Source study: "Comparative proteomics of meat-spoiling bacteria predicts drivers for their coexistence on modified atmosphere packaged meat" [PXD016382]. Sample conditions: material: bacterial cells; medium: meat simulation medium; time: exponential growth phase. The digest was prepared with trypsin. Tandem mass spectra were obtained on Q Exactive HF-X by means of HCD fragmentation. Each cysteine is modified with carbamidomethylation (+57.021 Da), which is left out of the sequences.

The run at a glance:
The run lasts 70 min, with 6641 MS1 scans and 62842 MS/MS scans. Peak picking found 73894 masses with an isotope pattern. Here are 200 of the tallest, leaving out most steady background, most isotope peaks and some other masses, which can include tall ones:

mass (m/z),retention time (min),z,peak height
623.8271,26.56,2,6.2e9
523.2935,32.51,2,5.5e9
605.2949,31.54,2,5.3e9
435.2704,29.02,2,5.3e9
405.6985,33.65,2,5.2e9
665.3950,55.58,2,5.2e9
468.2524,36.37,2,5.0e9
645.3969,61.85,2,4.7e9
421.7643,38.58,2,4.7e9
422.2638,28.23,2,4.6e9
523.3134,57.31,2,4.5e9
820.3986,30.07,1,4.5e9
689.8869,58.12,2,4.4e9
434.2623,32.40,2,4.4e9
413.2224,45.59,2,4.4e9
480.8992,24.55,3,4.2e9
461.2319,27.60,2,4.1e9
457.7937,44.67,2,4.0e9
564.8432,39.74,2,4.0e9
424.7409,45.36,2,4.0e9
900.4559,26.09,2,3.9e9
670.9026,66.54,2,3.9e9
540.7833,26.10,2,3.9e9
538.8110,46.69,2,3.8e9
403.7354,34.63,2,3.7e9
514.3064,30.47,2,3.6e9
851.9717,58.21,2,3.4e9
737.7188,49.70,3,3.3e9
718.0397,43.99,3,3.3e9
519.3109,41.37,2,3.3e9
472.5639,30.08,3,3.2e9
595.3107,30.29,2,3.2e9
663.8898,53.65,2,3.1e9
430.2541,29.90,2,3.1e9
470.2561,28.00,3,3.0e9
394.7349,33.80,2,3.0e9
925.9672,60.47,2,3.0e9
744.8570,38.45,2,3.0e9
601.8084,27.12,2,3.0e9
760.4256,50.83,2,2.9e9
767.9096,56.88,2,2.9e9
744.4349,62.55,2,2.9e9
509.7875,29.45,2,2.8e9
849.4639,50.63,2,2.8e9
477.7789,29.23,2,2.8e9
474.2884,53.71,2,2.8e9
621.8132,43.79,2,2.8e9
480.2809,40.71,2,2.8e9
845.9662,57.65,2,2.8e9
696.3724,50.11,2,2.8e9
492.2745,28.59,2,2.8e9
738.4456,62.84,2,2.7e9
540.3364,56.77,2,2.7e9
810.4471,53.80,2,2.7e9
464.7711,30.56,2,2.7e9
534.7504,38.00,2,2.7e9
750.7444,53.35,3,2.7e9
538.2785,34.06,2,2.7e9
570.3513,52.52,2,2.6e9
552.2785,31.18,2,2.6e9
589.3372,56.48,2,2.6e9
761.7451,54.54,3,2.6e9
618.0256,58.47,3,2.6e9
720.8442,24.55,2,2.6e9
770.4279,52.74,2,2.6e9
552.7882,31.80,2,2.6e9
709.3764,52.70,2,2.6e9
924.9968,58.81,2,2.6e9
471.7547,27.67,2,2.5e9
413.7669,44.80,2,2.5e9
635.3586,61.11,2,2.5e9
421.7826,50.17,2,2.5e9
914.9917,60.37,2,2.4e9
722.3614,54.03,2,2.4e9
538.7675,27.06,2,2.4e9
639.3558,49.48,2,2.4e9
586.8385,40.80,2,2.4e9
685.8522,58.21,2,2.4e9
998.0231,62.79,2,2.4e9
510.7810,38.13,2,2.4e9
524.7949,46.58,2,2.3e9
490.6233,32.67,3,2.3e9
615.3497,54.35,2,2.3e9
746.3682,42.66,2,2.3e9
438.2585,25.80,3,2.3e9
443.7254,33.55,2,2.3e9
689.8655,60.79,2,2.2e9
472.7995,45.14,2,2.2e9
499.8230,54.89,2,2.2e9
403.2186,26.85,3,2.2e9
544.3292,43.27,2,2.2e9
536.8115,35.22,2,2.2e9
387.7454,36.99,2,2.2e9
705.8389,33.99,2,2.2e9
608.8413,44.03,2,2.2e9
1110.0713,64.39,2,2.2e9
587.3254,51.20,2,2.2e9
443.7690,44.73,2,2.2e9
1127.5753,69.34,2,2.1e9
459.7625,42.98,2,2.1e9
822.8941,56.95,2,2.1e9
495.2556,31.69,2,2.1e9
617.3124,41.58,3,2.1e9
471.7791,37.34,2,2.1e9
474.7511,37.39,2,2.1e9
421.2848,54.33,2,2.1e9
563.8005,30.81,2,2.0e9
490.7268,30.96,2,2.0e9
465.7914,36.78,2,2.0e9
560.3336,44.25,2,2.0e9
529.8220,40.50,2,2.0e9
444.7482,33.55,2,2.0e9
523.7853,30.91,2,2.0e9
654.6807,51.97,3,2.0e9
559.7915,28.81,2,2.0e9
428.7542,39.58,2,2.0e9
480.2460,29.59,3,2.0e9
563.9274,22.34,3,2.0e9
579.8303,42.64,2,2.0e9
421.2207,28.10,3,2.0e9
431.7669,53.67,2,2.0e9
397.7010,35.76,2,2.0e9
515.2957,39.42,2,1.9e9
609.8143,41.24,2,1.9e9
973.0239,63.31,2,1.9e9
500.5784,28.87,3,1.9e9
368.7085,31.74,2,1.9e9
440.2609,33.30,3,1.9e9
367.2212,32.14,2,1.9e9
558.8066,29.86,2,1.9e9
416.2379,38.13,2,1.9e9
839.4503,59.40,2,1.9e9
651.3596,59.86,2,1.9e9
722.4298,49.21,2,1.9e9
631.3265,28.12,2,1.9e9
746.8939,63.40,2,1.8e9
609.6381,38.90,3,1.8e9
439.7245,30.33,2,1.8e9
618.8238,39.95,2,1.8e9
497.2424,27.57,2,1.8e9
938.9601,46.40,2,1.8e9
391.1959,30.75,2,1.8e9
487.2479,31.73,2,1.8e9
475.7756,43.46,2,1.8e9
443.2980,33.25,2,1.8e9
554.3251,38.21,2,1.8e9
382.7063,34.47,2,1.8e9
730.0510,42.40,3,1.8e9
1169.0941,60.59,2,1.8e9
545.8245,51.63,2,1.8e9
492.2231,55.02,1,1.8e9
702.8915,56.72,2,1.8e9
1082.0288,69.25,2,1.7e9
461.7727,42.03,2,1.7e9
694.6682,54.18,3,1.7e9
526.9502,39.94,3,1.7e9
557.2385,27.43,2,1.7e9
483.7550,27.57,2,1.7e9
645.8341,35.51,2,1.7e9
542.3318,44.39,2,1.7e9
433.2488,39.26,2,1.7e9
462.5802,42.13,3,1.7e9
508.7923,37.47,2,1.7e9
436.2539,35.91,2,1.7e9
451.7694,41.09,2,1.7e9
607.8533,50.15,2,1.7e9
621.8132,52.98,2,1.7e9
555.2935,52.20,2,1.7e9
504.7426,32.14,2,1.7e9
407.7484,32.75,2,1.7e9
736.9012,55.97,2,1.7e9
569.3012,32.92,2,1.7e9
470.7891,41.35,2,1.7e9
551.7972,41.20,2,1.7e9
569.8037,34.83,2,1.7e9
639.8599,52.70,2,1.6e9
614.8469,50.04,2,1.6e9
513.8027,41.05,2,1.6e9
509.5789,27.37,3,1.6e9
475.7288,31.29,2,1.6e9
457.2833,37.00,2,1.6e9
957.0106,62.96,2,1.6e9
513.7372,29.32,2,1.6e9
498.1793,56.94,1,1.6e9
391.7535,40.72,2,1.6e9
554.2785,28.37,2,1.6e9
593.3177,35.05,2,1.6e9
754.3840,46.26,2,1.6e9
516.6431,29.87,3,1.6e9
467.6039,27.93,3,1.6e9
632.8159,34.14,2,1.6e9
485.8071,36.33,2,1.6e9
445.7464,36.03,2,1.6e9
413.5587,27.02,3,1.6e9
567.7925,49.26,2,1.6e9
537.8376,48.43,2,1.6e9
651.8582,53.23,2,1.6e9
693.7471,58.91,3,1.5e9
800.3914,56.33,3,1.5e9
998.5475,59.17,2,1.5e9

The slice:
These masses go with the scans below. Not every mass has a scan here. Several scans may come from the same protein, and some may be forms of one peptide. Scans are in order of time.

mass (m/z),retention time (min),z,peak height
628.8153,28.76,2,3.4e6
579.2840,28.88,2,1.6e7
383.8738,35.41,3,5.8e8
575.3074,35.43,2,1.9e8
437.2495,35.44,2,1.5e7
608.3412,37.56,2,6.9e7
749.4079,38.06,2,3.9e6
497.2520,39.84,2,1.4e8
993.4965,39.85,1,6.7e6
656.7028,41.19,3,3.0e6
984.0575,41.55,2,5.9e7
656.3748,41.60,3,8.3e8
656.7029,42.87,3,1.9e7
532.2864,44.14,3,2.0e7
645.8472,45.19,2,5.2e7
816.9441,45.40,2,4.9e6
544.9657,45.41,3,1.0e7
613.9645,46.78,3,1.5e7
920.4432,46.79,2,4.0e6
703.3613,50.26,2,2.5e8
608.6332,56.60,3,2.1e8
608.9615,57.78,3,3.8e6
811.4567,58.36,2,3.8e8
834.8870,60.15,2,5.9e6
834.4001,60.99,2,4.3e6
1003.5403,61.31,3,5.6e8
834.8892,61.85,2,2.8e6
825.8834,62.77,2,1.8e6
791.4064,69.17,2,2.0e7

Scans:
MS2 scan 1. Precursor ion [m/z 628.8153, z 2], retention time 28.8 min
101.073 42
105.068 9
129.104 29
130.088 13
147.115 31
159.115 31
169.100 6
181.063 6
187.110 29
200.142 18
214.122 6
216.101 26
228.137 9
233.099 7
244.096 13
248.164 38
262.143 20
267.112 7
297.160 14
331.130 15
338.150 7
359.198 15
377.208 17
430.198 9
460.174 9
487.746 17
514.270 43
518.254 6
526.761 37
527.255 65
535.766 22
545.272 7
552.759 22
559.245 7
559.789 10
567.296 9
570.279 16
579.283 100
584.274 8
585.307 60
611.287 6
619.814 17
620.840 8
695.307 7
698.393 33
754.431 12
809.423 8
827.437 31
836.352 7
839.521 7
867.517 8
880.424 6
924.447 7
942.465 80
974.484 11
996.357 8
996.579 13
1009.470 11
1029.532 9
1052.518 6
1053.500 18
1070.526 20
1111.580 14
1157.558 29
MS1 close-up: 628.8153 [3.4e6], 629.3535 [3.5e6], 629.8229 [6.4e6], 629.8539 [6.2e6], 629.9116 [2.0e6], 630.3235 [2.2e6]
Interpreted peaks:
147.115,y1
248.164,y2
377.208,y3
514.270,y4
585.307,y5
698.393,y6
827.437,y7
942.465,y8
1070.526,y9
535.766,y9^2+
1157.558,y10
579.283,y10^2+
187.110,b2
430.198,b4
559.245,b5
880.424,b8
1009.470,b9
129.104,y1-18
130.088,y1-17
359.198,y3-18
567.296,y5-18
809.423,y7-18
924.447,y8-18
1052.518,y9-18
1053.500,y9-17
526.761,y9-18^2+
527.255,y9-17^2+
570.279,y10-18^2+
169.100,b2-18
297.160,b3-18
159.115,a2
619.814,prec-18^2+
216.101,SQ internal
244.096,QD internal
267.112,HE internal
331.130,SQD internal
338.150,AHE internal
460.174,SQDE internal
101.073,imm. Q
Peptide matches:
- VSQDEIAHETK	very strong
Protein: Elongation factor Ts (tsf, A0AAW9JZS4)

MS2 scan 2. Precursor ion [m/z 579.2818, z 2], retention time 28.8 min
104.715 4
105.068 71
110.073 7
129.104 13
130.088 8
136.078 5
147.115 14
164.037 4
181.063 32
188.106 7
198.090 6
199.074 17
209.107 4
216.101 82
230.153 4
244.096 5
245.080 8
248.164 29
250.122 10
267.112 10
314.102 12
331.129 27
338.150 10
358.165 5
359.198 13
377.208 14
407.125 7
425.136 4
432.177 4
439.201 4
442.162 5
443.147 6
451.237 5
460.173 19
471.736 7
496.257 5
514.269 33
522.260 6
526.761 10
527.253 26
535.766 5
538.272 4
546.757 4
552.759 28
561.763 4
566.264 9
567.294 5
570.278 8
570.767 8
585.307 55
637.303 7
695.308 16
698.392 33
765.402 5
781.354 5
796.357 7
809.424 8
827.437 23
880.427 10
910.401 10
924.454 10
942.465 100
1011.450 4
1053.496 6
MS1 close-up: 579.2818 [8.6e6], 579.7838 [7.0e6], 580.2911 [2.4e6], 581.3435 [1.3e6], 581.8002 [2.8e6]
Against scan 1, the neutral mass is about 99.07 Da lighter. Recurring here: that scan's y2, y3, y4, y5, y6, y7, y8 and y9^2+. Moved by the same mass: that scan's b4 to 331.129 (b3 here), b5 to 460.173 (b4 here), b8 to 781.354 (b7 here), b9 to 910.401 (b8 here).
Interpreted peaks:
147.115,y1
248.164,y2
377.208,y3
514.269,y4
585.307,y5
698.392,y6
827.437,y7
942.465,y8
471.736,y8^2+
535.766,y9^2+
216.101,b2
331.129,b3
460.173,b4
781.354,b7
910.401,b8
1011.450,b9
129.104,y1-18
130.088,y1-17
230.153,y2-18
359.198,y3-18
496.257,y4-18
567.294,y5-18
809.424,y7-18
924.454,y8-18
1053.496,y9-17
526.761,y9-18^2+
527.253,y9-17^2+
198.090,b2-18
199.074,b2-17
314.102,b3-17
442.162,b4-18
443.147,b4-17
188.106,a2
432.177,a4
570.278,prec-18^2+
570.767,prec-17^2+
209.107,AH internal
244.096,QD internal
245.080,DE internal
267.112,HE internal
338.150,AHE internal
358.165,DEI internal
439.201,AHET internal
451.237,EIAH internal
110.073,imm. H
Peptide matches:
- SQDEIAHETK	very strong
Protein: Elongation factor Ts (tsf, A0AAW9JZS4)

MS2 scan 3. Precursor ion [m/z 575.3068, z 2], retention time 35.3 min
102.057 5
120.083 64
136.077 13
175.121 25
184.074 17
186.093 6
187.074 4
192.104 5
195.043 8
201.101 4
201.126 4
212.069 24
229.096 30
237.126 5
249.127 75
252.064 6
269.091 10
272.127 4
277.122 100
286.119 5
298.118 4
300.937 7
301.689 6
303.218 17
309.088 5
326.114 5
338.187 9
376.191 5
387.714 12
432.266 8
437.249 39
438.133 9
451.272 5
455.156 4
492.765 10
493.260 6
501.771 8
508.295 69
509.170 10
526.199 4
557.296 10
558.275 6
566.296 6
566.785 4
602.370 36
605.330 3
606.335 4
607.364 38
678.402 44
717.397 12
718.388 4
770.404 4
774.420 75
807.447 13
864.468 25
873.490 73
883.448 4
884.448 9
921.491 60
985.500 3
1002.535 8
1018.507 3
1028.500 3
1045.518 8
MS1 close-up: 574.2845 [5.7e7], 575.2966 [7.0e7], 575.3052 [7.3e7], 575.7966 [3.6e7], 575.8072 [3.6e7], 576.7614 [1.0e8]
Interpreted peaks:
175.121,y1
303.218,y2
432.266,y3
602.370,y5
301.689,y5^2+
717.397,y6
774.420,y7
387.714,y7^2+
873.490,y8
437.249,y8^2+
1002.535,y9
501.771,y9^2+
277.122,b2
376.191,b3
985.500,y9-17
492.765,y9-18^2+
493.260,y9-17^2+
249.127,a2
566.296,prec-18^2+
272.127,VGD internal
102.057,imm. E
120.083,imm. F
Peptide matches:
- FEVGDGIEKR	very strong
Protein: Elongation factor Ts (tsf, A0AAW9JZS4)
Likely also present: NNGGEAVGLYR (2+), giving b2 229.096, b3 286.119, y2 338.187, y3 451.272, y4 508.295, y5 607.364, y6 678.402, y7 807.447, y8 864.468, y9 921.491

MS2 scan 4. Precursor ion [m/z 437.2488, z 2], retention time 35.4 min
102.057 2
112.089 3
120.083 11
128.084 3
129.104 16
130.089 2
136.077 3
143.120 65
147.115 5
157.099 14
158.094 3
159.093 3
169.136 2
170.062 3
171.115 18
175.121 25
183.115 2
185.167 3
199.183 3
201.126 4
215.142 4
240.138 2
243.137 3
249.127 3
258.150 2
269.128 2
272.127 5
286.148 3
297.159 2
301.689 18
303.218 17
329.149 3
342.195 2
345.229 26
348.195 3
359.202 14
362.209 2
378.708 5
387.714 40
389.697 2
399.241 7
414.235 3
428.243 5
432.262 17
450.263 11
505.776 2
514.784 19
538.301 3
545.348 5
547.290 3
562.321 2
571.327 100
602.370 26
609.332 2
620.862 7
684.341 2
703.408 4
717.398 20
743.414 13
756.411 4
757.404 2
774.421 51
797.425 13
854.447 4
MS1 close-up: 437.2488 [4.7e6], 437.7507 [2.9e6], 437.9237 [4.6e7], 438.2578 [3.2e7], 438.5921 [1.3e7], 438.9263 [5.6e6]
Against scan 3, the neutral mass is about 276.12 Da lighter. The two peak together, so the shorter may have broken off the longer in the ion source. Recurring here: scan 3's y1, y2, y3, y5, y5^2+, y6, y7 and y7^2+.
Interpreted peaks:
175.121,y1
303.218,y2
432.262,y3
545.348,y4
602.370,y5
301.689,y5^2+
717.398,y6
359.202,y6^2+
774.421,y7
387.714,y7^2+
157.099,b2
272.127,b3
329.149,b4
158.094,y1-17
756.411,y7-18
378.708,y7-18^2+
129.104,a2
428.243,prec-18^2+
143.120,GI-28 internal
171.115,GI internal
215.142,IE-28 internal
240.138,EK-18 internal
243.137,IE internal
258.150,EK internal
102.057,imm. E
112.089,imm. R-17
Peptide matches:
- VGDGIEKR	very strong
Protein: Elongation factor Ts (tsf, A0AAW9JZS4)

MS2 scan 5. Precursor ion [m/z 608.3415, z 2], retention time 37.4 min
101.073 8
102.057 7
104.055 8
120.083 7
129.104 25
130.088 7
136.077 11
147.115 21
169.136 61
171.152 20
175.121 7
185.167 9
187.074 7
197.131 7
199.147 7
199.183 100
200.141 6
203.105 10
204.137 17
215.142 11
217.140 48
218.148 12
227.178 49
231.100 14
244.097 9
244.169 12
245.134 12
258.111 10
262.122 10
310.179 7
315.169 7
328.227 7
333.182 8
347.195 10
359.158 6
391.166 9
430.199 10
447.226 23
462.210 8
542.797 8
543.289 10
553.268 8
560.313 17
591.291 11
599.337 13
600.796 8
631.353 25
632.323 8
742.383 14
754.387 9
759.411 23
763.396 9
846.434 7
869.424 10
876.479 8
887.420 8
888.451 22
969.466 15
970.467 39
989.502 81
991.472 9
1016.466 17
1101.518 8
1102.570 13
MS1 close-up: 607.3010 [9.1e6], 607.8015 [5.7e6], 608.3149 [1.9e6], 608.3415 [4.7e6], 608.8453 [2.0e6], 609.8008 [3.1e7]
Interpreted peaks:
147.115,y1
204.137,y2
333.182,y3
447.226,y4
560.313,y5
631.353,y6
759.411,y7
888.451,y8
989.502,y9
227.178,b2
328.227,b3
129.104,y1-18
130.088,y1-17
315.169,y3-18
430.199,y4-17
543.289,y5-17
742.383,y7-17
542.797,y10-18^2+
199.183,a2
599.337,prec-18^2+
187.074,EG internal
197.131,LT-18 internal
203.105,TE-28 internal
215.142,LT internal
231.100,TE internal
244.097,NE internal
258.111,EQ internal
359.158,TEQ internal
101.073,imm. Q
102.057,imm. E
Peptide matches:
- ILTEQALNEGK	very strong
Protein: Elongation factor Ts (tsf, A0AAW9JZS4)

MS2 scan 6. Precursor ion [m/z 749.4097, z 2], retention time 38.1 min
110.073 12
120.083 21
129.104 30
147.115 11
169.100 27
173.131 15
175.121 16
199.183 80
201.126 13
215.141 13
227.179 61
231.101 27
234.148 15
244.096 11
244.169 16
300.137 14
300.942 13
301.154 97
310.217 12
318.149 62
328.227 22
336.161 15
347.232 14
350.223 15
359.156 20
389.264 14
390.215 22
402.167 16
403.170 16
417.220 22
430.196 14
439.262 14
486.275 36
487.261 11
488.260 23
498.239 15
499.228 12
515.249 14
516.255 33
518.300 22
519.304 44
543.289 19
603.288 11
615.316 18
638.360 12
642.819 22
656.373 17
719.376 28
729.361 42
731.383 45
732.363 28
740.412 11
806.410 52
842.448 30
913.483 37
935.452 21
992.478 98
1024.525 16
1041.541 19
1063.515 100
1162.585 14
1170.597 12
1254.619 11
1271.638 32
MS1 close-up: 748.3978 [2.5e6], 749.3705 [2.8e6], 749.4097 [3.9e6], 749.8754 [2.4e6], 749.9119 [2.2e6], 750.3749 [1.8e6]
Compared with scan 5, this peptide measures about 282.14 Da heavier. Shared peaks include scan 5's b2 and b3. Shifted by that mass: scan 5's y2 to 486.275 (y5 here), y3 to 615.316 (y6 here), y4 to 729.361 (y7 here), y5 to 842.448 (y8 here), y6 to 913.483 (y9 here).
Interpreted peaks:
301.154,y3
486.275,y5
615.316,y6
729.361,y7
842.448,y8
913.483,y9
1041.541,y10
1170.597,y11
1271.638,y12
227.179,b2
328.227,b3
656.373,b6
1024.525,y10-17
1254.619,y12-17
310.217,b3-18
439.262,b4-18
638.360,b6-18
199.183,a2
740.412,prec-18^2+
430.196,TEQA internal
Peptide matches:
- ILTEQALNEGKPAN	very strong
Protein: Elongation factor Ts (tsf, A0AAW9JZS4)

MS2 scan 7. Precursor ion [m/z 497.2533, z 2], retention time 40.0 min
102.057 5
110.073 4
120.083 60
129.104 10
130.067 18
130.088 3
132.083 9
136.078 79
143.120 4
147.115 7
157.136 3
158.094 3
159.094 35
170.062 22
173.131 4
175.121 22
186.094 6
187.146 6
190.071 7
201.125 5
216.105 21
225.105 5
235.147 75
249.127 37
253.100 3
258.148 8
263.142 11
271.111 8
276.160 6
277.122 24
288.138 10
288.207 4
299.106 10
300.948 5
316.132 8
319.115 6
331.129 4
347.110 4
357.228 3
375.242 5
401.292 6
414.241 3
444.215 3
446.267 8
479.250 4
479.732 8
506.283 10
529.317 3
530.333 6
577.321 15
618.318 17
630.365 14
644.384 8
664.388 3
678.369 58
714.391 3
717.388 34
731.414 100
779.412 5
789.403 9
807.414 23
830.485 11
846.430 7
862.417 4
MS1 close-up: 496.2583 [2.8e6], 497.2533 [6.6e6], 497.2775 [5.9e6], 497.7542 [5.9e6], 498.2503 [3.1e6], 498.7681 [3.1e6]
Against scan 3, the neutral mass is about 156.11 Da lighter. Shared peaks include scan 3's b2. Moved by the same mass: scan 3's y2 to 147.115 (y1 here), y3 to 276.160 (y2 here), y5 to 446.267 (y4 here), y7 to 618.318 (y6 here), y8 to 717.388 (y7 here).
Interpreted peaks:
147.115,y1
276.160,y2
446.267,y4
618.318,y6
717.388,y7
846.430,y8
277.122,b2
129.104,y1-18
130.088,y1-17
258.148,y2-18
249.127,a2
102.057,imm. E
120.083,imm. F
Peptide matches:
- FEVGDGIEK	very strong
Protein: Elongation factor Ts (tsf, A0AAW9JZS4)

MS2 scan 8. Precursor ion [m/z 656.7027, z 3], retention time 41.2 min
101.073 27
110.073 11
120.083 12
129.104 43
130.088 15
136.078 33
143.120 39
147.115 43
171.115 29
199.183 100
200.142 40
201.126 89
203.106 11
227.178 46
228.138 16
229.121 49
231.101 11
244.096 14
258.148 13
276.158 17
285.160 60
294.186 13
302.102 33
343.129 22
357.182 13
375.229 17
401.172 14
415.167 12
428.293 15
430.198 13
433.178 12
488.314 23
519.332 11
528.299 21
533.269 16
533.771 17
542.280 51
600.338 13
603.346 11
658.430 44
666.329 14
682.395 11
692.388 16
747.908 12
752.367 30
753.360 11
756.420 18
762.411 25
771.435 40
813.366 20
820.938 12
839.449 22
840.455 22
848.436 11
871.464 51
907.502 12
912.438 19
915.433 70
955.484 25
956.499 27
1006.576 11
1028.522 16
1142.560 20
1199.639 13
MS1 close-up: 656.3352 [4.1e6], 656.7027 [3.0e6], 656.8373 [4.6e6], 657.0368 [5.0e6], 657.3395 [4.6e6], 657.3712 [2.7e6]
Compared with scan 6, the neutral mass is about 470.28 Da heavier. Recurring here: scan 6's b2. Shifted by that mass: scan 6's y3 to 771.435 (y7 here), y7 to 1199.639 (y11 here).
Interpreted peaks:
147.115,y1
276.158,y2
375.229,y3
488.314,y4
603.346,y5
771.435,y7
1199.639,y11
692.388,y13^2+
756.420,y14^2+
820.938,y15^2+
871.464,y16^2+
227.178,b2
129.104,y1-18
130.088,y1-17
258.148,y2-18
747.908,y14-17^2+
199.183,a2
357.182,LNE internal
430.198,TEQA internal
101.073,imm. Q
Peptide matches:
- ILTEQALNEGKPAN[Deamidated]IVEK	very strong
Protein: Elongation factor Ts (tsf, A0AAW9JZS4)

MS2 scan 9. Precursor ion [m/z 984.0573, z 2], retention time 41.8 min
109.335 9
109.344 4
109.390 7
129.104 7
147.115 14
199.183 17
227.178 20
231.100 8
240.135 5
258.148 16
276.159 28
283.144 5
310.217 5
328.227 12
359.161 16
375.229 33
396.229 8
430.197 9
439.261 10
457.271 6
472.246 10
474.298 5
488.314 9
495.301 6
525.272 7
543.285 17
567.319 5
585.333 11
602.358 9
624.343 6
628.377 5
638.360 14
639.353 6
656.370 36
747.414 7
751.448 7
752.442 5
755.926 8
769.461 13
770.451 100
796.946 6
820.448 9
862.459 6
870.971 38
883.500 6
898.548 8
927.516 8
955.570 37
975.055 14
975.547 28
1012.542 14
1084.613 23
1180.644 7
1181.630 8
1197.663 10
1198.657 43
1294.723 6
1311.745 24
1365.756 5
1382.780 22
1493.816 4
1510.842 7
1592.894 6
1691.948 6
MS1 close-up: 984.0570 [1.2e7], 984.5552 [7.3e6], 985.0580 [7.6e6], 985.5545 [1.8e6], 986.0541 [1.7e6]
Against scan 8, this peptide measures about 0.99 Da lighter. Recurring here: scan 8's b2, y1, y2, y3 and y4. Shifted by that mass, divided by the ion's charge: scan 8's y5 to 602.358, y7 to 770.451, y11 to 1198.657, y14^2+ to 755.926, y15^2+ to 820.448.
Interpreted peaks:
147.115,y1
276.159,y2
375.229,y3
488.314,y4
602.358,y5
770.451,y7
898.548,y8
955.570,y9
1084.613,y10
1198.657,y11
1311.745,y12
1382.780,y13
1510.842,y14
755.926,y14^2+
820.448,y15^2+
870.971,y16^2+
927.516,y17^2+
227.178,b2
328.227,b3
457.271,b4
585.333,b5
656.370,b6
769.461,b7
883.500,b8
1012.542,b9
1197.663,b11
1294.723,b12
1365.756,b13
1592.894,b15
796.946,b15^2+
1691.948,b16
129.104,y1-18
258.148,y2-18
752.442,y7-18
1181.630,y11-17
1493.816,y14-17
747.414,y14-17^2+
862.459,y16-17^2+
310.217,b3-18
439.261,b4-18
567.319,b5-18
638.360,b6-18
751.448,b7-18
1180.644,b11-17
639.353,b12-17^2+
199.183,a2
628.377,a6
975.055,prec-18^2+
975.547,prec-17^2+
231.100,TE internal
283.144,PAN internal
359.161,TEQ internal
396.229,PANI internal
430.197,TEQA internal
472.246,LTEQ internal
495.301,PANIV internal
624.343,PANIVE internal
Peptide matches:
- ILTEQALNEGKPANIVEK	very strong
Protein: Elongation factor Ts (tsf, A0AAW9JZS4)

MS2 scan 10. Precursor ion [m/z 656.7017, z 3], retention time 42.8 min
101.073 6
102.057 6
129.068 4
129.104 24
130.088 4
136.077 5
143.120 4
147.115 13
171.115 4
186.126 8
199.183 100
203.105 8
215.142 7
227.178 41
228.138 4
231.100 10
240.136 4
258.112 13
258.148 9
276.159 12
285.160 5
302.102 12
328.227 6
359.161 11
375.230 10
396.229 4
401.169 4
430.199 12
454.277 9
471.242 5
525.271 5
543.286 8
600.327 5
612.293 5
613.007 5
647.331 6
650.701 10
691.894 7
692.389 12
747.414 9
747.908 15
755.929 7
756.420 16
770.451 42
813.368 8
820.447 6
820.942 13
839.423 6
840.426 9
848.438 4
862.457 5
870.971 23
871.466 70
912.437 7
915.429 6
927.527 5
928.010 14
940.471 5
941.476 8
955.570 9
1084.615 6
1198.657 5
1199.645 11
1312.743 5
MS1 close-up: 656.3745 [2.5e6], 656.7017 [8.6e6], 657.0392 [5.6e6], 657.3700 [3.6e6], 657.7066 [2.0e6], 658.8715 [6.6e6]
The same precursor as scan 8, but 2 min later. A modification may sit on another residue here, which would move the fragments between the two sites. Shared peaks include scan 8's y1, y2, y3, y11, y13^2+, y14^2+, y15^2+ and y16^2+.
Interpreted peaks:
147.115,y1
276.159,y2
375.230,y3
770.451,y7
955.570,y9
1084.615,y10
1199.645,y11
600.327,y11^2+
1312.743,y12
692.389,y13^2+
756.420,y14^2+
820.942,y15^2+
871.466,y16^2+
928.010,y17^2+
227.178,b2
328.227,b3
1198.657,b11
129.104,y1-18
130.088,y1-17
258.148,y2-18
747.414,y14-18^2+
747.908,y14-17^2+
862.457,y16-18^2+
199.183,a2
650.701,prec-18^3+
186.126,GK internal
203.105,TE-28 internal
215.142,LT internal
228.138,NI internal
231.100,TE internal
258.112,EQ internal
302.102,N[Deamidated]EG internal
359.161,TEQ internal
396.229,PANI internal
430.199,TEQA internal
101.073,imm. Q
102.057,imm. E
Peptide matches:
- ILTEQALN[Deamidated]EGKPANIVEK	very strong
Protein: Elongation factor Ts (tsf, A0AAW9JZS4)

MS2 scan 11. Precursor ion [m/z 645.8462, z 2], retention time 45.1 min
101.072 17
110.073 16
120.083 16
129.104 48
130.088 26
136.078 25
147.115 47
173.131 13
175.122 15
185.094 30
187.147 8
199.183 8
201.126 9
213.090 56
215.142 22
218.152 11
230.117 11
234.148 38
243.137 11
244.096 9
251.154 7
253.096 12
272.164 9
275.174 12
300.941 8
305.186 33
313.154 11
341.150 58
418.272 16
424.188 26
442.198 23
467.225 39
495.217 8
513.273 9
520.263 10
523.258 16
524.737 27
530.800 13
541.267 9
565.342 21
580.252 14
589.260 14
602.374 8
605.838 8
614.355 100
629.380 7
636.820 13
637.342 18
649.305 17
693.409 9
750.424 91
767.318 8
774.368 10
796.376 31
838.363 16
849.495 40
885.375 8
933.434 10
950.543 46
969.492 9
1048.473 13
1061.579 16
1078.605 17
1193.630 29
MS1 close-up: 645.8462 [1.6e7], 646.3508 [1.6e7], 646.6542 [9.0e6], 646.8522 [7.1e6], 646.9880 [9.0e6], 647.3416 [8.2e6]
Interpreted peaks:
147.115,y1
234.148,y2
305.186,y3
418.272,y4
565.342,y5
750.424,y7
849.495,y8
950.543,y9
1078.605,y10
1193.630,y11
213.090,b2
341.150,b3
442.198,b4
541.267,b5
129.104,y1-18
130.088,y1-17
1061.579,y10-17
530.800,y10-18^2+
424.188,b4-18
523.258,b5-18
185.094,a2
313.154,a3
513.273,a5
173.131,TV-28 internal
201.126,TV internal
230.117,QT internal
244.096,DQ internal
272.164,LAS internal
101.072,imm. Q
120.083,imm. F
Peptide matches:
- PDQTVGQFLASK	very strong
Protein: Elongation factor Ts (tsf, A0AAW9JZS4)

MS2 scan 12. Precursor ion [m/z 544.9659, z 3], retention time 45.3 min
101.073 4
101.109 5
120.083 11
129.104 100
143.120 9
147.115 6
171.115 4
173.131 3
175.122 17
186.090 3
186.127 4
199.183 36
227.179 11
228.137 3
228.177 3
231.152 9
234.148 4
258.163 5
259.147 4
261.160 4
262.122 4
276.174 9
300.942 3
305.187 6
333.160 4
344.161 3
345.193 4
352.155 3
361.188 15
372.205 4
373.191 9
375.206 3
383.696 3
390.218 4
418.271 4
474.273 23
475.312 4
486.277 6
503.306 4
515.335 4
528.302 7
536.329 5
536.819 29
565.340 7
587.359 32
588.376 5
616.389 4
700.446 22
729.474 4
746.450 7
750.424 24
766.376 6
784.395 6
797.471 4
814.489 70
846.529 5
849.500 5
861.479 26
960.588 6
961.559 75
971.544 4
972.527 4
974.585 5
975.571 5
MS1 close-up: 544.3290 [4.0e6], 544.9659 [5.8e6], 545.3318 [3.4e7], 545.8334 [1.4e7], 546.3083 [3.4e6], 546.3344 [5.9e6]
Relative to scan 11, this peptide measures about 342.20 Da heavier. Shared peaks include that scan's y1, y2, y3, y4, y5, y7 and y8. Shifted by that mass: scan 11's b4 to 784.395 (b7 here).
Interpreted peaks:
147.115,y1
234.148,y2
305.187,y3
418.271,y4
565.340,y5
750.424,y7
849.500,y8
228.177,b2
784.395,b7
129.104,y1-18
766.376,b7-18
383.696,b7-18^2+
101.073,imm. Q
101.109,imm. K
120.083,imm. F
Peptide matches:
- VKDPDQTVGQFLASK	strong
Protein: Elongation factor Ts (tsf, A0AAW9JZS4)

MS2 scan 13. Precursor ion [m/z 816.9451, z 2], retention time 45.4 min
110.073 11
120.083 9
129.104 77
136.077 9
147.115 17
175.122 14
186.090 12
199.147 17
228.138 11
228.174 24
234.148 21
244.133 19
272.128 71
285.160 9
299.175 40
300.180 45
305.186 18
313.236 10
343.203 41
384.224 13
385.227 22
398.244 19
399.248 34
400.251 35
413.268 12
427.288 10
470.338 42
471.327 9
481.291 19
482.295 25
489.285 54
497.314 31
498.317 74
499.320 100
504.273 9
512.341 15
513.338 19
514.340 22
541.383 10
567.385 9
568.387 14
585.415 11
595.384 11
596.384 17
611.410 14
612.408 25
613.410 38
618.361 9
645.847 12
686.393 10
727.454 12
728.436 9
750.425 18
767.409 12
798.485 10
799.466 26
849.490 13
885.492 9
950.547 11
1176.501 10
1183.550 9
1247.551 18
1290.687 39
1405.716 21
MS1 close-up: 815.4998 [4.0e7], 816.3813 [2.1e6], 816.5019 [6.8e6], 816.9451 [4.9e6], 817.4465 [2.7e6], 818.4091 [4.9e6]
The same neutral mass as scan 12, in a different charge state and at about the same time. Recurring here: scan 12's b2, y1, y2, y3, y7 and y8.
Interpreted peaks:
147.115,y1
234.148,y2
305.186,y3
750.425,y7
849.490,y8
950.547,y9
1290.687,y12
645.847,y12^2+
1405.716,y13
767.409,y14^2+
228.174,b2
343.203,b3
129.104,y1-18
285.160,VGQ internal
120.083,imm. F
Peptide matches:
- VKDPDQTVGQFLASK	very strong
Protein: Elongation factor Ts (tsf, A0AAW9JZS4)

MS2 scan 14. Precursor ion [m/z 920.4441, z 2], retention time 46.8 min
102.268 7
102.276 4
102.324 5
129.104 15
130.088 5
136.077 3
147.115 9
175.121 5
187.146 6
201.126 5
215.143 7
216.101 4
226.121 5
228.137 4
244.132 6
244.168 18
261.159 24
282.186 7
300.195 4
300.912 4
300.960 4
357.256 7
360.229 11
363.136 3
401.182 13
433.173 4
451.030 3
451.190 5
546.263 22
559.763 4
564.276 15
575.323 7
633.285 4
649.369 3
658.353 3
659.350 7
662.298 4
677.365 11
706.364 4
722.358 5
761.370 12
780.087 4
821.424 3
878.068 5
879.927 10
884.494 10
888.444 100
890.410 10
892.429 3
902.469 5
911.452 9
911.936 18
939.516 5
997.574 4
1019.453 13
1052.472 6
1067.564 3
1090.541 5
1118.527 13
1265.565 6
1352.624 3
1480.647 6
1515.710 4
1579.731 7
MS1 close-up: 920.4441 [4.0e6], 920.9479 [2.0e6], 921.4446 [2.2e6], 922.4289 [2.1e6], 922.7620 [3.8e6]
Interpreted peaks:
147.115,y1
261.159,y2
360.229,y3
575.323,y5
722.358,y6
821.424,y7
401.182,b3
662.298,b5
761.370,b6
890.410,b7
1019.453,b8
1118.527,b9
559.763,b9^2+
1265.565,b10
633.285,b10^2+
1480.647,b12
1579.731,b13
129.104,y1-18
130.088,y1-17
244.132,y2-17
888.444,prec-64^2+
911.936,prec-17^2+
363.136,M[Oxidation]SQ internal
Peptide matches:
- REDNFVEEVM[Oxidation]SQVNK	very strong
Protein: Elongation factor Ts (tsf, A0AAW9JZS4)

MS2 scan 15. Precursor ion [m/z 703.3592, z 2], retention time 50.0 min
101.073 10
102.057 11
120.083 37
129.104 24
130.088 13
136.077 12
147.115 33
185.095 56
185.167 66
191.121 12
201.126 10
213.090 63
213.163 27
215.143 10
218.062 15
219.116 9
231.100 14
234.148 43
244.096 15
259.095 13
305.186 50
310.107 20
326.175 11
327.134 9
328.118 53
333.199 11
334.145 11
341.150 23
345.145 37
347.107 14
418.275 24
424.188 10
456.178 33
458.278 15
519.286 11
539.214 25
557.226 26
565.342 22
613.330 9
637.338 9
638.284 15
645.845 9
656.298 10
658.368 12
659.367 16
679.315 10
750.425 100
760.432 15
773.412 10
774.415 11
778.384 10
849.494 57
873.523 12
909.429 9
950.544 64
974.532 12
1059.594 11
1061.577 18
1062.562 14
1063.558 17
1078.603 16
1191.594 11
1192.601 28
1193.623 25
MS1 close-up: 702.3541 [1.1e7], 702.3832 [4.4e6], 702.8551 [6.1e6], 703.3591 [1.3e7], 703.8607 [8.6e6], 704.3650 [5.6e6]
Compared with scan 11, this peptide measures about 115.03 Da heavier. The peaks in common include that scan's y3, y4, y5, y7, y8, y9, y10 and y11. Moved by the same mass: scan 11's b2 to 328.118 (b3 here), b3 to 456.178 (b4 here), b4 to 557.226 (b5 here), b5 to 656.298 (b6 here).
Interpreted peaks:
147.115,y1
234.148,y2
305.186,y3
418.275,y4
565.342,y5
750.425,y7
849.494,y8
950.544,y9
1078.603,y10
1193.623,y11
645.845,y12^2+
213.090,b2
328.118,b3
456.178,b4
557.226,b5
656.298,b6
129.104,y1-18
130.088,y1-17
1061.577,y10-17
637.338,y12-17^2+
310.107,b3-18
539.214,b5-18
638.284,b6-18
185.095,a2
201.126,TV internal
244.096,DQ internal
327.134,DQT-18 internal
341.150,PDQ internal
345.145,DQT internal
101.073,imm. Q
120.083,imm. F
Peptide matches:
- DPDQTVGQFLASK	very strong
Protein: Elongation factor Ts (tsf, A0AAW9JZS4)

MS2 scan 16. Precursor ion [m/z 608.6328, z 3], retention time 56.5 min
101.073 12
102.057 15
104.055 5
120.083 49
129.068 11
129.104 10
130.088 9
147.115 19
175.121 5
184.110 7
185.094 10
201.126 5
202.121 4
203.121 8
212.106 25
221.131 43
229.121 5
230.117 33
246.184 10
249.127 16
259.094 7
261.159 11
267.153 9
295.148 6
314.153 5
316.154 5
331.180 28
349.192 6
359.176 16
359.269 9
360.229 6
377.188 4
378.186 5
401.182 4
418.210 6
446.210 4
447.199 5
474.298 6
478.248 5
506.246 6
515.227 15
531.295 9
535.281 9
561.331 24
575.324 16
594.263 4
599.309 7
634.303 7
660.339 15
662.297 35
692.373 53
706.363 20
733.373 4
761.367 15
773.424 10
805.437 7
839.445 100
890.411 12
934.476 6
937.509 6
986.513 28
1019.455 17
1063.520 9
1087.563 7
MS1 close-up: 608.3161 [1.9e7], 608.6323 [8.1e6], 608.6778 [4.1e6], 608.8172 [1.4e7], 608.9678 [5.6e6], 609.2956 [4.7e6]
Against scan 14, the neutral mass is about 16.00 Da lighter. Recurring here: scan 14's b5, b6, b7, b8, y1, y2, y3 and y5. Moved by the same mass: scan 14's y6 to 706.363, y7 to 805.437.
Interpreted peaks:
147.115,y1
261.159,y2
360.229,y3
575.324,y5
706.363,y6
805.437,y7
934.476,y8
1063.520,y9
401.182,b3
515.227,b4
662.297,b5
761.367,b6
890.411,b7
1019.455,b8
129.104,y1-18
130.088,y1-17
634.303,a5
733.373,a6
446.210,VMSQ internal
447.199,EVMS internal
101.073,imm. Q
102.057,imm. E
104.055,imm. M
120.083,imm. F
Peptide matches:
- REDNFVEEVMSQVNK	very strong
Protein: Elongation factor Ts (tsf, A0AAW9JZS4)
Likely also present: GATFFMSDLVK (2+), giving b2 129.068, b3 230.117, y2 246.184, y3 359.269, b4 377.188, y4 474.298, y5 561.331, y6 692.373, y7 839.445, y8 986.513, y9 1087.563

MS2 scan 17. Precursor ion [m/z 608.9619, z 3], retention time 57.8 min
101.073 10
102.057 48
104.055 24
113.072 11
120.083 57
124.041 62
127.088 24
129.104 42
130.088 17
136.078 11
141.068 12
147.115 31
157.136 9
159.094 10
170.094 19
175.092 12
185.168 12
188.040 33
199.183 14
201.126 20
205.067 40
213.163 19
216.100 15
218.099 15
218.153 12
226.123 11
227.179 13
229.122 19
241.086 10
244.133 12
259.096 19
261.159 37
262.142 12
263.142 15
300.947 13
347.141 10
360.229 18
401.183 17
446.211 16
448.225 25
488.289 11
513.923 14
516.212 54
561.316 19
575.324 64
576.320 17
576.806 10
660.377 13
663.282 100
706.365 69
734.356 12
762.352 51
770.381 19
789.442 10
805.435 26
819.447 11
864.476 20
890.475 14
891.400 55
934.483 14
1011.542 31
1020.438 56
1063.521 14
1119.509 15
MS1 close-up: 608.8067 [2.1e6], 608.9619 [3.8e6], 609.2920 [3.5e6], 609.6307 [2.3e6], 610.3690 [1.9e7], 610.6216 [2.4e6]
Compared with scan 16, this peptide measures about 0.99 Da heavier. Recurring here: that scan's y1, y2, y3, y5, y6, y7, y8 and y9. Moved by the same mass: scan 16's b4 to 516.212, b5 to 663.282, b6 to 762.352, b7 to 891.400, b8 to 1020.438.
Interpreted peaks:
147.115,y1
261.159,y2
360.229,y3
488.289,y4
575.324,y5
706.365,y6
805.435,y7
934.483,y8
1063.521,y9
401.183,b3
516.212,b4
663.282,b5
762.352,b6
891.400,b7
1020.438,b8
1119.509,b9
129.104,y1-18
130.088,y1-17
244.133,y2-17
734.356,a6
201.126,VE-28 internal
216.100,SQ internal
229.122,VE internal
241.086,EE-18 internal
259.096,EE internal
347.141,MSQ internal
446.211,VMSQ internal
101.073,imm. Q
102.057,imm. E
104.055,imm. M
120.083,imm. F
Peptide matches:
- REDN[Deamidated]FVEEVMSQVNK	very strong
Protein: Elongation factor Ts (tsf, A0AAW9JZS4)

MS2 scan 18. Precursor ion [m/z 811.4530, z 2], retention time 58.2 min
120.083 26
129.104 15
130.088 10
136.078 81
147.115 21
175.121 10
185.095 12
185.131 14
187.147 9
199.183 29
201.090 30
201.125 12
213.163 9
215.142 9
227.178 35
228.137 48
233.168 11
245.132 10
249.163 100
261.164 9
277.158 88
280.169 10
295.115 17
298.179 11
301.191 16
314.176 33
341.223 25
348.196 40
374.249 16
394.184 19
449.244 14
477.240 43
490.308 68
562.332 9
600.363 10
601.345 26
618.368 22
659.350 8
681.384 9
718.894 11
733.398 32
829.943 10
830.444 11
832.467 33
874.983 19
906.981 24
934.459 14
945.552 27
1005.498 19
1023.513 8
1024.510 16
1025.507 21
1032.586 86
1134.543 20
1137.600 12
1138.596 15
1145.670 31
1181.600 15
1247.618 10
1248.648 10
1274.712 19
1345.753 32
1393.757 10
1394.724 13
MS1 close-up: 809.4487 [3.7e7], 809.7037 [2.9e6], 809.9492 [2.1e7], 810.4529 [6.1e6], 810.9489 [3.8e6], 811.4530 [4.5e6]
Interpreted peaks:
147.115,y1
490.308,y4
618.368,y5
733.398,y6
832.467,y7
945.552,y8
1032.586,y9
1145.670,y10
1274.712,y11
1345.753,y12
277.158,b2
348.196,b3
477.240,b4
129.104,y1-18
130.088,y1-17
601.345,y5-17
659.350,b6-18
249.163,a2
449.244,a4
185.131,LA internal
201.090,AE internal
201.125,IS internal
213.163,LV internal
245.132,PF internal
314.176,LAE internal
120.083,imm. F
136.078,imm. Y
Peptide matches:
- YLAEISLVDQPFVK	very strong
Protein: Elongation factor Ts (tsf, A0AAW9JZS4)

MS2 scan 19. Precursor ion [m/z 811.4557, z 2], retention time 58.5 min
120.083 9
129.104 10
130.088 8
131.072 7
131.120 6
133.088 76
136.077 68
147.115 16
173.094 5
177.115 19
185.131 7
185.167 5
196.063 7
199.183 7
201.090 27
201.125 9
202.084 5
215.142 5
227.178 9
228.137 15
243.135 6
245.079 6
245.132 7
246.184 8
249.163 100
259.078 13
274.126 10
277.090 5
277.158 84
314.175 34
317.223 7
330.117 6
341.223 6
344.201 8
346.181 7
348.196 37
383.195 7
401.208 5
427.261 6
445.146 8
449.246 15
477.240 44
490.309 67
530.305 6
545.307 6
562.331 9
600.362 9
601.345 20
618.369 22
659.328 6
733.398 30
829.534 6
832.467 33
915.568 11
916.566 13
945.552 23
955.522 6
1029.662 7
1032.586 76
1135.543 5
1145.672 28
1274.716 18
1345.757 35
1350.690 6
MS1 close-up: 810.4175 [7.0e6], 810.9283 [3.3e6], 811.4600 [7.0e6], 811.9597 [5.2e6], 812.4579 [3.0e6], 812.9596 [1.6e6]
Same precursor as scan 18 and at about the same time. Recurring here: that scan's y5, y6, y7, y8, y9, y10, y11 and y12.
Interpreted peaks:
147.115,y1
246.184,y2
490.309,y4
618.369,y5
733.398,y6
832.467,y7
945.552,y8
1032.586,y9
1145.672,y10
1274.716,y11
1345.757,y12
277.158,b2
348.196,b3
477.240,b4
129.104,y1-18
130.088,y1-17
601.345,y5-17
249.163,a2
449.246,a4
173.094,AE-28 internal
185.131,LA internal
201.090,AE internal
201.125,IS internal
215.142,EI-28 internal
243.135,EI internal
245.132,PF internal
314.175,LAE internal
344.201,PFV internal
401.208,AEIS internal
427.261,LAEI internal
120.083,imm. F
136.077,imm. Y
Peptide matches:
- YLAEISLVDQPFVK	very strong
Protein: Elongation factor Ts (tsf, A0AAW9JZS4)

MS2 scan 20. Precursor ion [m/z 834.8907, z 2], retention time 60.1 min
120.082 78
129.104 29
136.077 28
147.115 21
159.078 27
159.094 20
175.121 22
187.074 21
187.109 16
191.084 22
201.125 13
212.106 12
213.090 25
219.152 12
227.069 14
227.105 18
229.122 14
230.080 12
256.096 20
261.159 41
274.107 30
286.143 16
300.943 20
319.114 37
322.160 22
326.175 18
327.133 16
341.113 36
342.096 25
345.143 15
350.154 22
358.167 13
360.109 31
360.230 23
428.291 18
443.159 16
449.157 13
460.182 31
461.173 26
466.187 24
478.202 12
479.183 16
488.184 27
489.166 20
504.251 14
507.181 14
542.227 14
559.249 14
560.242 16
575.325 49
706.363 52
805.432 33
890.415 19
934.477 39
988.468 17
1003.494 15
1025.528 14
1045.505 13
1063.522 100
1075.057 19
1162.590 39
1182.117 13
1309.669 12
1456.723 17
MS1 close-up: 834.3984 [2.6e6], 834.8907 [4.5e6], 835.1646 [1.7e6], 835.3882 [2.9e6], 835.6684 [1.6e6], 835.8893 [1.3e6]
Against scan 17, the neutral mass is about 156.10 Da lighter. Shared peaks include scan 17's y1, y2, y3, y5, y6, y7, y8 and y9. Moved by the same mass: that scan's b4 to 360.109 (b3 here), b5 to 507.181 (b4 here).
Interpreted peaks:
147.115,y1
261.159,y2
360.230,y3
575.325,y5
706.363,y6
805.432,y7
934.477,y8
1063.522,y9
1162.590,y10
1309.669,y11
360.109,b3
507.181,b4
129.104,y1-18
1045.505,y9-18
227.069,b2-18
342.096,b3-18
489.166,b4-18
479.183,a4
358.167,VEE internal
120.082,imm. F
Peptide matches:
- EDN[Deamidated]FVEEVMSQVNK	moderate
- EDNFVEEVMSQVNK selected as M+1	very weak
Protein: Elongation factor Ts (tsf, A0AAW9JZS4)

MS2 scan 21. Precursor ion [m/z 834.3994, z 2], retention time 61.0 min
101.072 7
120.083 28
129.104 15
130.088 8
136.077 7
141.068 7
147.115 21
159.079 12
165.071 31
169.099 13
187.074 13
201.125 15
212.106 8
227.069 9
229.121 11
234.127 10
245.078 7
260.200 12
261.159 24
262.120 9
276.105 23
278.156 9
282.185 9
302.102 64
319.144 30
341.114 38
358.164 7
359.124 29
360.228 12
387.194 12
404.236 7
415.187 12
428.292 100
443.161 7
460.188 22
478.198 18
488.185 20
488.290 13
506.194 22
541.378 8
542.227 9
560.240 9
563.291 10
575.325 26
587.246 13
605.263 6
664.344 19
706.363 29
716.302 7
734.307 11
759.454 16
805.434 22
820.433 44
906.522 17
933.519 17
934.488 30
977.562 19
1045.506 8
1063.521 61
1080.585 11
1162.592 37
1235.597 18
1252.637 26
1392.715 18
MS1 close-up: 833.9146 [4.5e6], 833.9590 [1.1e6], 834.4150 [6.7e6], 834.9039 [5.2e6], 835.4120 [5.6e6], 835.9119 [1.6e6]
Against scan 16, this peptide measures about 156.09 Da lighter. Shared peaks include that scan's y1, y2, y3, y5, y6, y7 and y9. Moved by the same mass: scan 16's b5 to 506.194 (b4 here), b6 to 605.263 (b5 here), b7 to 734.307 (b6 here).
Interpreted peaks:
147.115,y1
261.159,y2
360.228,y3
488.290,y4
575.325,y5
706.363,y6
805.434,y7
1063.521,y9
1162.592,y10
245.078,b2
359.124,b3
506.194,b4
605.263,b5
734.307,b6
129.104,y1-18
130.088,y1-17
1045.506,y9-18
227.069,b2-18
341.114,b3-18
488.185,b4-18
716.302,b6-18
478.198,a4
358.164,VEE internal
101.072,imm. Q
120.083,imm. F
Peptide matches:
- EDNFVEEVMSQVNK	strong
Protein: Elongation factor Ts (tsf, A0AAW9JZS4)

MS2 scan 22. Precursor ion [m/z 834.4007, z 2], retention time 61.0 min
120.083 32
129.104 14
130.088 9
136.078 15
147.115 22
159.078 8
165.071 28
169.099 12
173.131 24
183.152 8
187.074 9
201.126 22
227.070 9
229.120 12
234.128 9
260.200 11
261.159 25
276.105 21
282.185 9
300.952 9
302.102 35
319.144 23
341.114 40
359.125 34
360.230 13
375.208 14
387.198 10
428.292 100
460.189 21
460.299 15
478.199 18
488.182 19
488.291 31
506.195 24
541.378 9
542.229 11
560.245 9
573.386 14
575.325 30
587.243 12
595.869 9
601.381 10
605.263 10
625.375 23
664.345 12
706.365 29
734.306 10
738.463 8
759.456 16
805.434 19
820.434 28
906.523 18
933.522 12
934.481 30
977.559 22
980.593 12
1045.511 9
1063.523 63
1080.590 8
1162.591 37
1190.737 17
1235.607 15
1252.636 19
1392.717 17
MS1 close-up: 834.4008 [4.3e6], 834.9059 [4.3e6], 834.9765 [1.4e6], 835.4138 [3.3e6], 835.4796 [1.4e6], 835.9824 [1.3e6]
Same precursor as scan 21 and at about the same time. Recurring here: that scan's y2, y3, y4, y5, y6, y7, y9 and y10.
Interpreted peaks:
147.115,y1
261.159,y2
360.230,y3
488.291,y4
575.325,y5
706.365,y6
805.434,y7
934.481,y8
1063.523,y9
1162.591,y10
359.125,b3
506.195,b4
605.263,b5
734.306,b6
129.104,y1-18
130.088,y1-17
1045.511,y9-18
227.070,b2-18
341.114,b3-18
488.182,b4-18
478.199,a4
229.120,VE internal
120.083,imm. F
Peptide matches:
- EDNFVEEVMSQVNK	strong
Protein: Elongation factor Ts (tsf, A0AAW9JZS4)
Likely also present: SIYDPIELLPQVGPK (2+), giving b2 201.126, y6 625.375, y7 738.463, y9 980.593, y11 1190.737

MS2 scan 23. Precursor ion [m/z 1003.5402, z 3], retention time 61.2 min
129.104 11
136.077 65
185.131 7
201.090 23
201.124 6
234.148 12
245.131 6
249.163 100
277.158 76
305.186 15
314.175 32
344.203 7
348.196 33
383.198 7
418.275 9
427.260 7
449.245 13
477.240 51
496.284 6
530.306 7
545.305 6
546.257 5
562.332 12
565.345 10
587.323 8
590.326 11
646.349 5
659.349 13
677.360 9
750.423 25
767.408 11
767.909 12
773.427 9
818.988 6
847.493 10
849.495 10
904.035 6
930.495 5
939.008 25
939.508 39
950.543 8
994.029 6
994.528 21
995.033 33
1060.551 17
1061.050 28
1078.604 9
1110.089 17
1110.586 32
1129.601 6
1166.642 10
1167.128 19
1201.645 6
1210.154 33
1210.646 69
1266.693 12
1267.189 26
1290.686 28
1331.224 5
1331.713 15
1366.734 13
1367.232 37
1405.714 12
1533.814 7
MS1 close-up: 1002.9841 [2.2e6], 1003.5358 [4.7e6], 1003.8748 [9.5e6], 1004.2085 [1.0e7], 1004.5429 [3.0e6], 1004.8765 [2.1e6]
Compared with scan 12, the neutral mass is about 1375.72 Da heavier. Shared peaks include scan 12's y2, y3, y4, y5, y7 and y8.
Interpreted peaks:
234.148,y2
305.186,y3
418.275,y4
565.345,y5
750.423,y7
849.495,y8
950.543,y9
1078.604,y10
1290.686,y12
1405.714,y13
1533.814,y14
767.408,y14^2+
939.008,y17^2+
1060.551,y19^2+
1110.089,y20^2+
1210.154,y22^2+
1266.693,y23^2+
1366.734,y25^2+
277.158,b2
348.196,b3
477.240,b4
590.326,b5
677.360,b6
129.104,y1-18
201.124,y4-17^2+
930.495,y17-17^2+
994.029,y18-18^2+
994.528,y18-17^2+
659.349,b6-18
249.163,a2
449.245,a4
562.332,a5
185.131,LA internal
201.090,AE internal
245.131,PF internal
314.175,LAE internal
344.203,PFV internal
427.260,LAEI internal
587.323,PFVKD internal
136.077,imm. Y
767.909,y14^2+ isotope
939.508,y17^2+ isotope
995.033,y18-17^2+ isotope
1061.050,y19^2+ isotope
1110.586,y20^2+ isotope
1210.646,y22^2+ isotope
1267.189,y23^2+ isotope
1367.232,y25^2+ isotope
Peptide matches:
- YLAEISLVDQPFVKDPDQTVGQFLASK	very strong
Protein: Elongation factor Ts (tsf, A0AAW9JZS4)

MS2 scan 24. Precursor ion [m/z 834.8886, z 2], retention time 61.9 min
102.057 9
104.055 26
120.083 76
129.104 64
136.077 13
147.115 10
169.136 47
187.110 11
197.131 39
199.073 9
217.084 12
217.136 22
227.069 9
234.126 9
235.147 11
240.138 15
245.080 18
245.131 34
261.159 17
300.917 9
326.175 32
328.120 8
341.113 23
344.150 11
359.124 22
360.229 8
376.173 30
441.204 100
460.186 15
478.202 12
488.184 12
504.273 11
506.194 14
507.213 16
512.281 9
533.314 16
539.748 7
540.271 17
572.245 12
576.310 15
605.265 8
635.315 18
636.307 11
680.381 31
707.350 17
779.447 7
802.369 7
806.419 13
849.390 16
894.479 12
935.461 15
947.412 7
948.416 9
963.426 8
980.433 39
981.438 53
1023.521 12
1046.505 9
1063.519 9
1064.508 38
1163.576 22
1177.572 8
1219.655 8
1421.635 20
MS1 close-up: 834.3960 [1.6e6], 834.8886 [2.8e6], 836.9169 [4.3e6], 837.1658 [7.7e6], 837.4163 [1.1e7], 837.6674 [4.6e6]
Compared with scan 22, the neutral mass is about 0.98 Da heavier. The peaks in common include that scan's b3, b4, b5, y1, y2 and y3. Shifted by that mass: that scan's y5 to 576.310, y6 to 707.350, y7 to 806.419, y8 to 935.461, y9 to 1064.508.
Interpreted peaks:
147.115,y1
261.159,y2
360.229,y3
576.310,y5
707.350,y6
806.419,y7
935.461,y8
1064.508,y9
1163.576,y10
245.080,b2
359.124,b3
506.194,b4
605.265,b5
129.104,y1-18
1046.505,y9-18
227.069,b2-18
341.113,b3-18
488.184,b4-18
102.057,a1
217.084,a2
478.202,a4
104.055,imm. M
120.083,imm. F
Peptide matches:
- EDNFVEEVMSQ[Deamidated]VNK	strong
Protein: Elongation factor Ts (tsf, A0AAW9JZS4)

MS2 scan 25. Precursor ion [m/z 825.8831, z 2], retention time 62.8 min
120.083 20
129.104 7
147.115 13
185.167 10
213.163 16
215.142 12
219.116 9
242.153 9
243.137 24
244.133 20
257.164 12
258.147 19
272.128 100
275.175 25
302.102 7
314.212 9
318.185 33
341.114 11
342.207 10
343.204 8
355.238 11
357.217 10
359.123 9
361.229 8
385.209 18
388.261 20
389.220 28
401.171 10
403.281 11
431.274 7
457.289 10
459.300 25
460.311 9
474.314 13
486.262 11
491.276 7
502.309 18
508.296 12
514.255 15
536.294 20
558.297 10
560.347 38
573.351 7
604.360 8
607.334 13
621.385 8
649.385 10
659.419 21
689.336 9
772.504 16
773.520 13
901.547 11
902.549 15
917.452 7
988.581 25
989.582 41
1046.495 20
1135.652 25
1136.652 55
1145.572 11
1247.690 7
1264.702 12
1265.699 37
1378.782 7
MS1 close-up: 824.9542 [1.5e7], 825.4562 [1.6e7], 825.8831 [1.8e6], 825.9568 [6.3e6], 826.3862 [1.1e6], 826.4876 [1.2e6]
Interpreted peaks:
147.115,y1
244.133,y2
343.204,y3
558.297,y5
689.336,y6
917.452,y8
1046.495,y9
1145.572,y10
359.123,b3
129.104,y1-18
341.114,b3-18
120.083,imm. F
Peptide matches:
- EDNFVEEVMSQVN[Ammonia-loss]K	weak
Protein: Elongation factor Ts (tsf, A0AAW9JZS4), if the peptide is right

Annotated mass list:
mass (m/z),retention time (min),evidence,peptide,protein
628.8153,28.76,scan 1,VSQDEIAHETK,tsf
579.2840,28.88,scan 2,SQDEIAHETK,tsf
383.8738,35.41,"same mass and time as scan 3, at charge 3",FEVGDGIEKR,tsf
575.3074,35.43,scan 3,FEVGDGIEKR,tsf
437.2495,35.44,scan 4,VGDGIEKR,tsf
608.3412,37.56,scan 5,ILTEQALNEGK,tsf
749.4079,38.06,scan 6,ILTEQALNEGKPAN,tsf
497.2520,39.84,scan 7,FEVGDGIEK,tsf
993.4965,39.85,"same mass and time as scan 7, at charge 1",FEVGDGIEK,tsf
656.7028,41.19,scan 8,ILTEQALNEGKPAN[Deamidated]IVEK,tsf
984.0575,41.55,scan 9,ILTEQALNEGKPANIVEK,tsf
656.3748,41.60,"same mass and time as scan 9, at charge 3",ILTEQALNEGKPANIVEK,tsf
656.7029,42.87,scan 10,ILTEQALN[Deamidated]EGKPANIVEK,tsf
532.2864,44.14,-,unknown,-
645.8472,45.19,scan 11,PDQTVGQFLASK,tsf
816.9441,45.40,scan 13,VKDPDQTVGQFLASK,tsf
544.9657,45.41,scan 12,VKDPDQTVGQFLASK,tsf
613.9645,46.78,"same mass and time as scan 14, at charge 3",REDNFVEEVM[Oxidation]SQVNK,tsf
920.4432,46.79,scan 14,REDNFVEEVM[Oxidation]SQVNK,tsf
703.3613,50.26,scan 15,DPDQTVGQFLASK,tsf
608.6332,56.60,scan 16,REDNFVEEVMSQVNK,tsf
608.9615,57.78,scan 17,REDN[Deamidated]FVEEVMSQVNK,tsf
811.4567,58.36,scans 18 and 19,YLAEISLVDQPFVK,tsf
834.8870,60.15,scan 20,EDN[Deamidated]FVEEVMSQVNK (uncertain),tsf
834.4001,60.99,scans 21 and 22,EDNFVEEVMSQVNK,tsf
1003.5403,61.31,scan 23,YLAEISLVDQPFVKDPDQTVGQFLASK,tsf
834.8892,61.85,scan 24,EDNFVEEVMSQ[Deamidated]VNK,tsf
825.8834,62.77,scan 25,EDNFVEEVMSQVN[Ammonia-loss]K (only a guess),"tsf, if the peptide is right"
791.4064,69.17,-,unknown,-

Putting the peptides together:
- Scans 1, 2, 3, 4, 5, 6, 7, 8, 9, 10, 11, 12, 13, 14, 15, 16, 17, 18, 19, 20, 21, 22, 23 and 24: 15 peptides of Elongation factor Ts (tsf, A0AAW9JZS4). These scans cover residues 197-225, 234-260 and 270-293 of its 293 residues. Scan 25 may belong here too.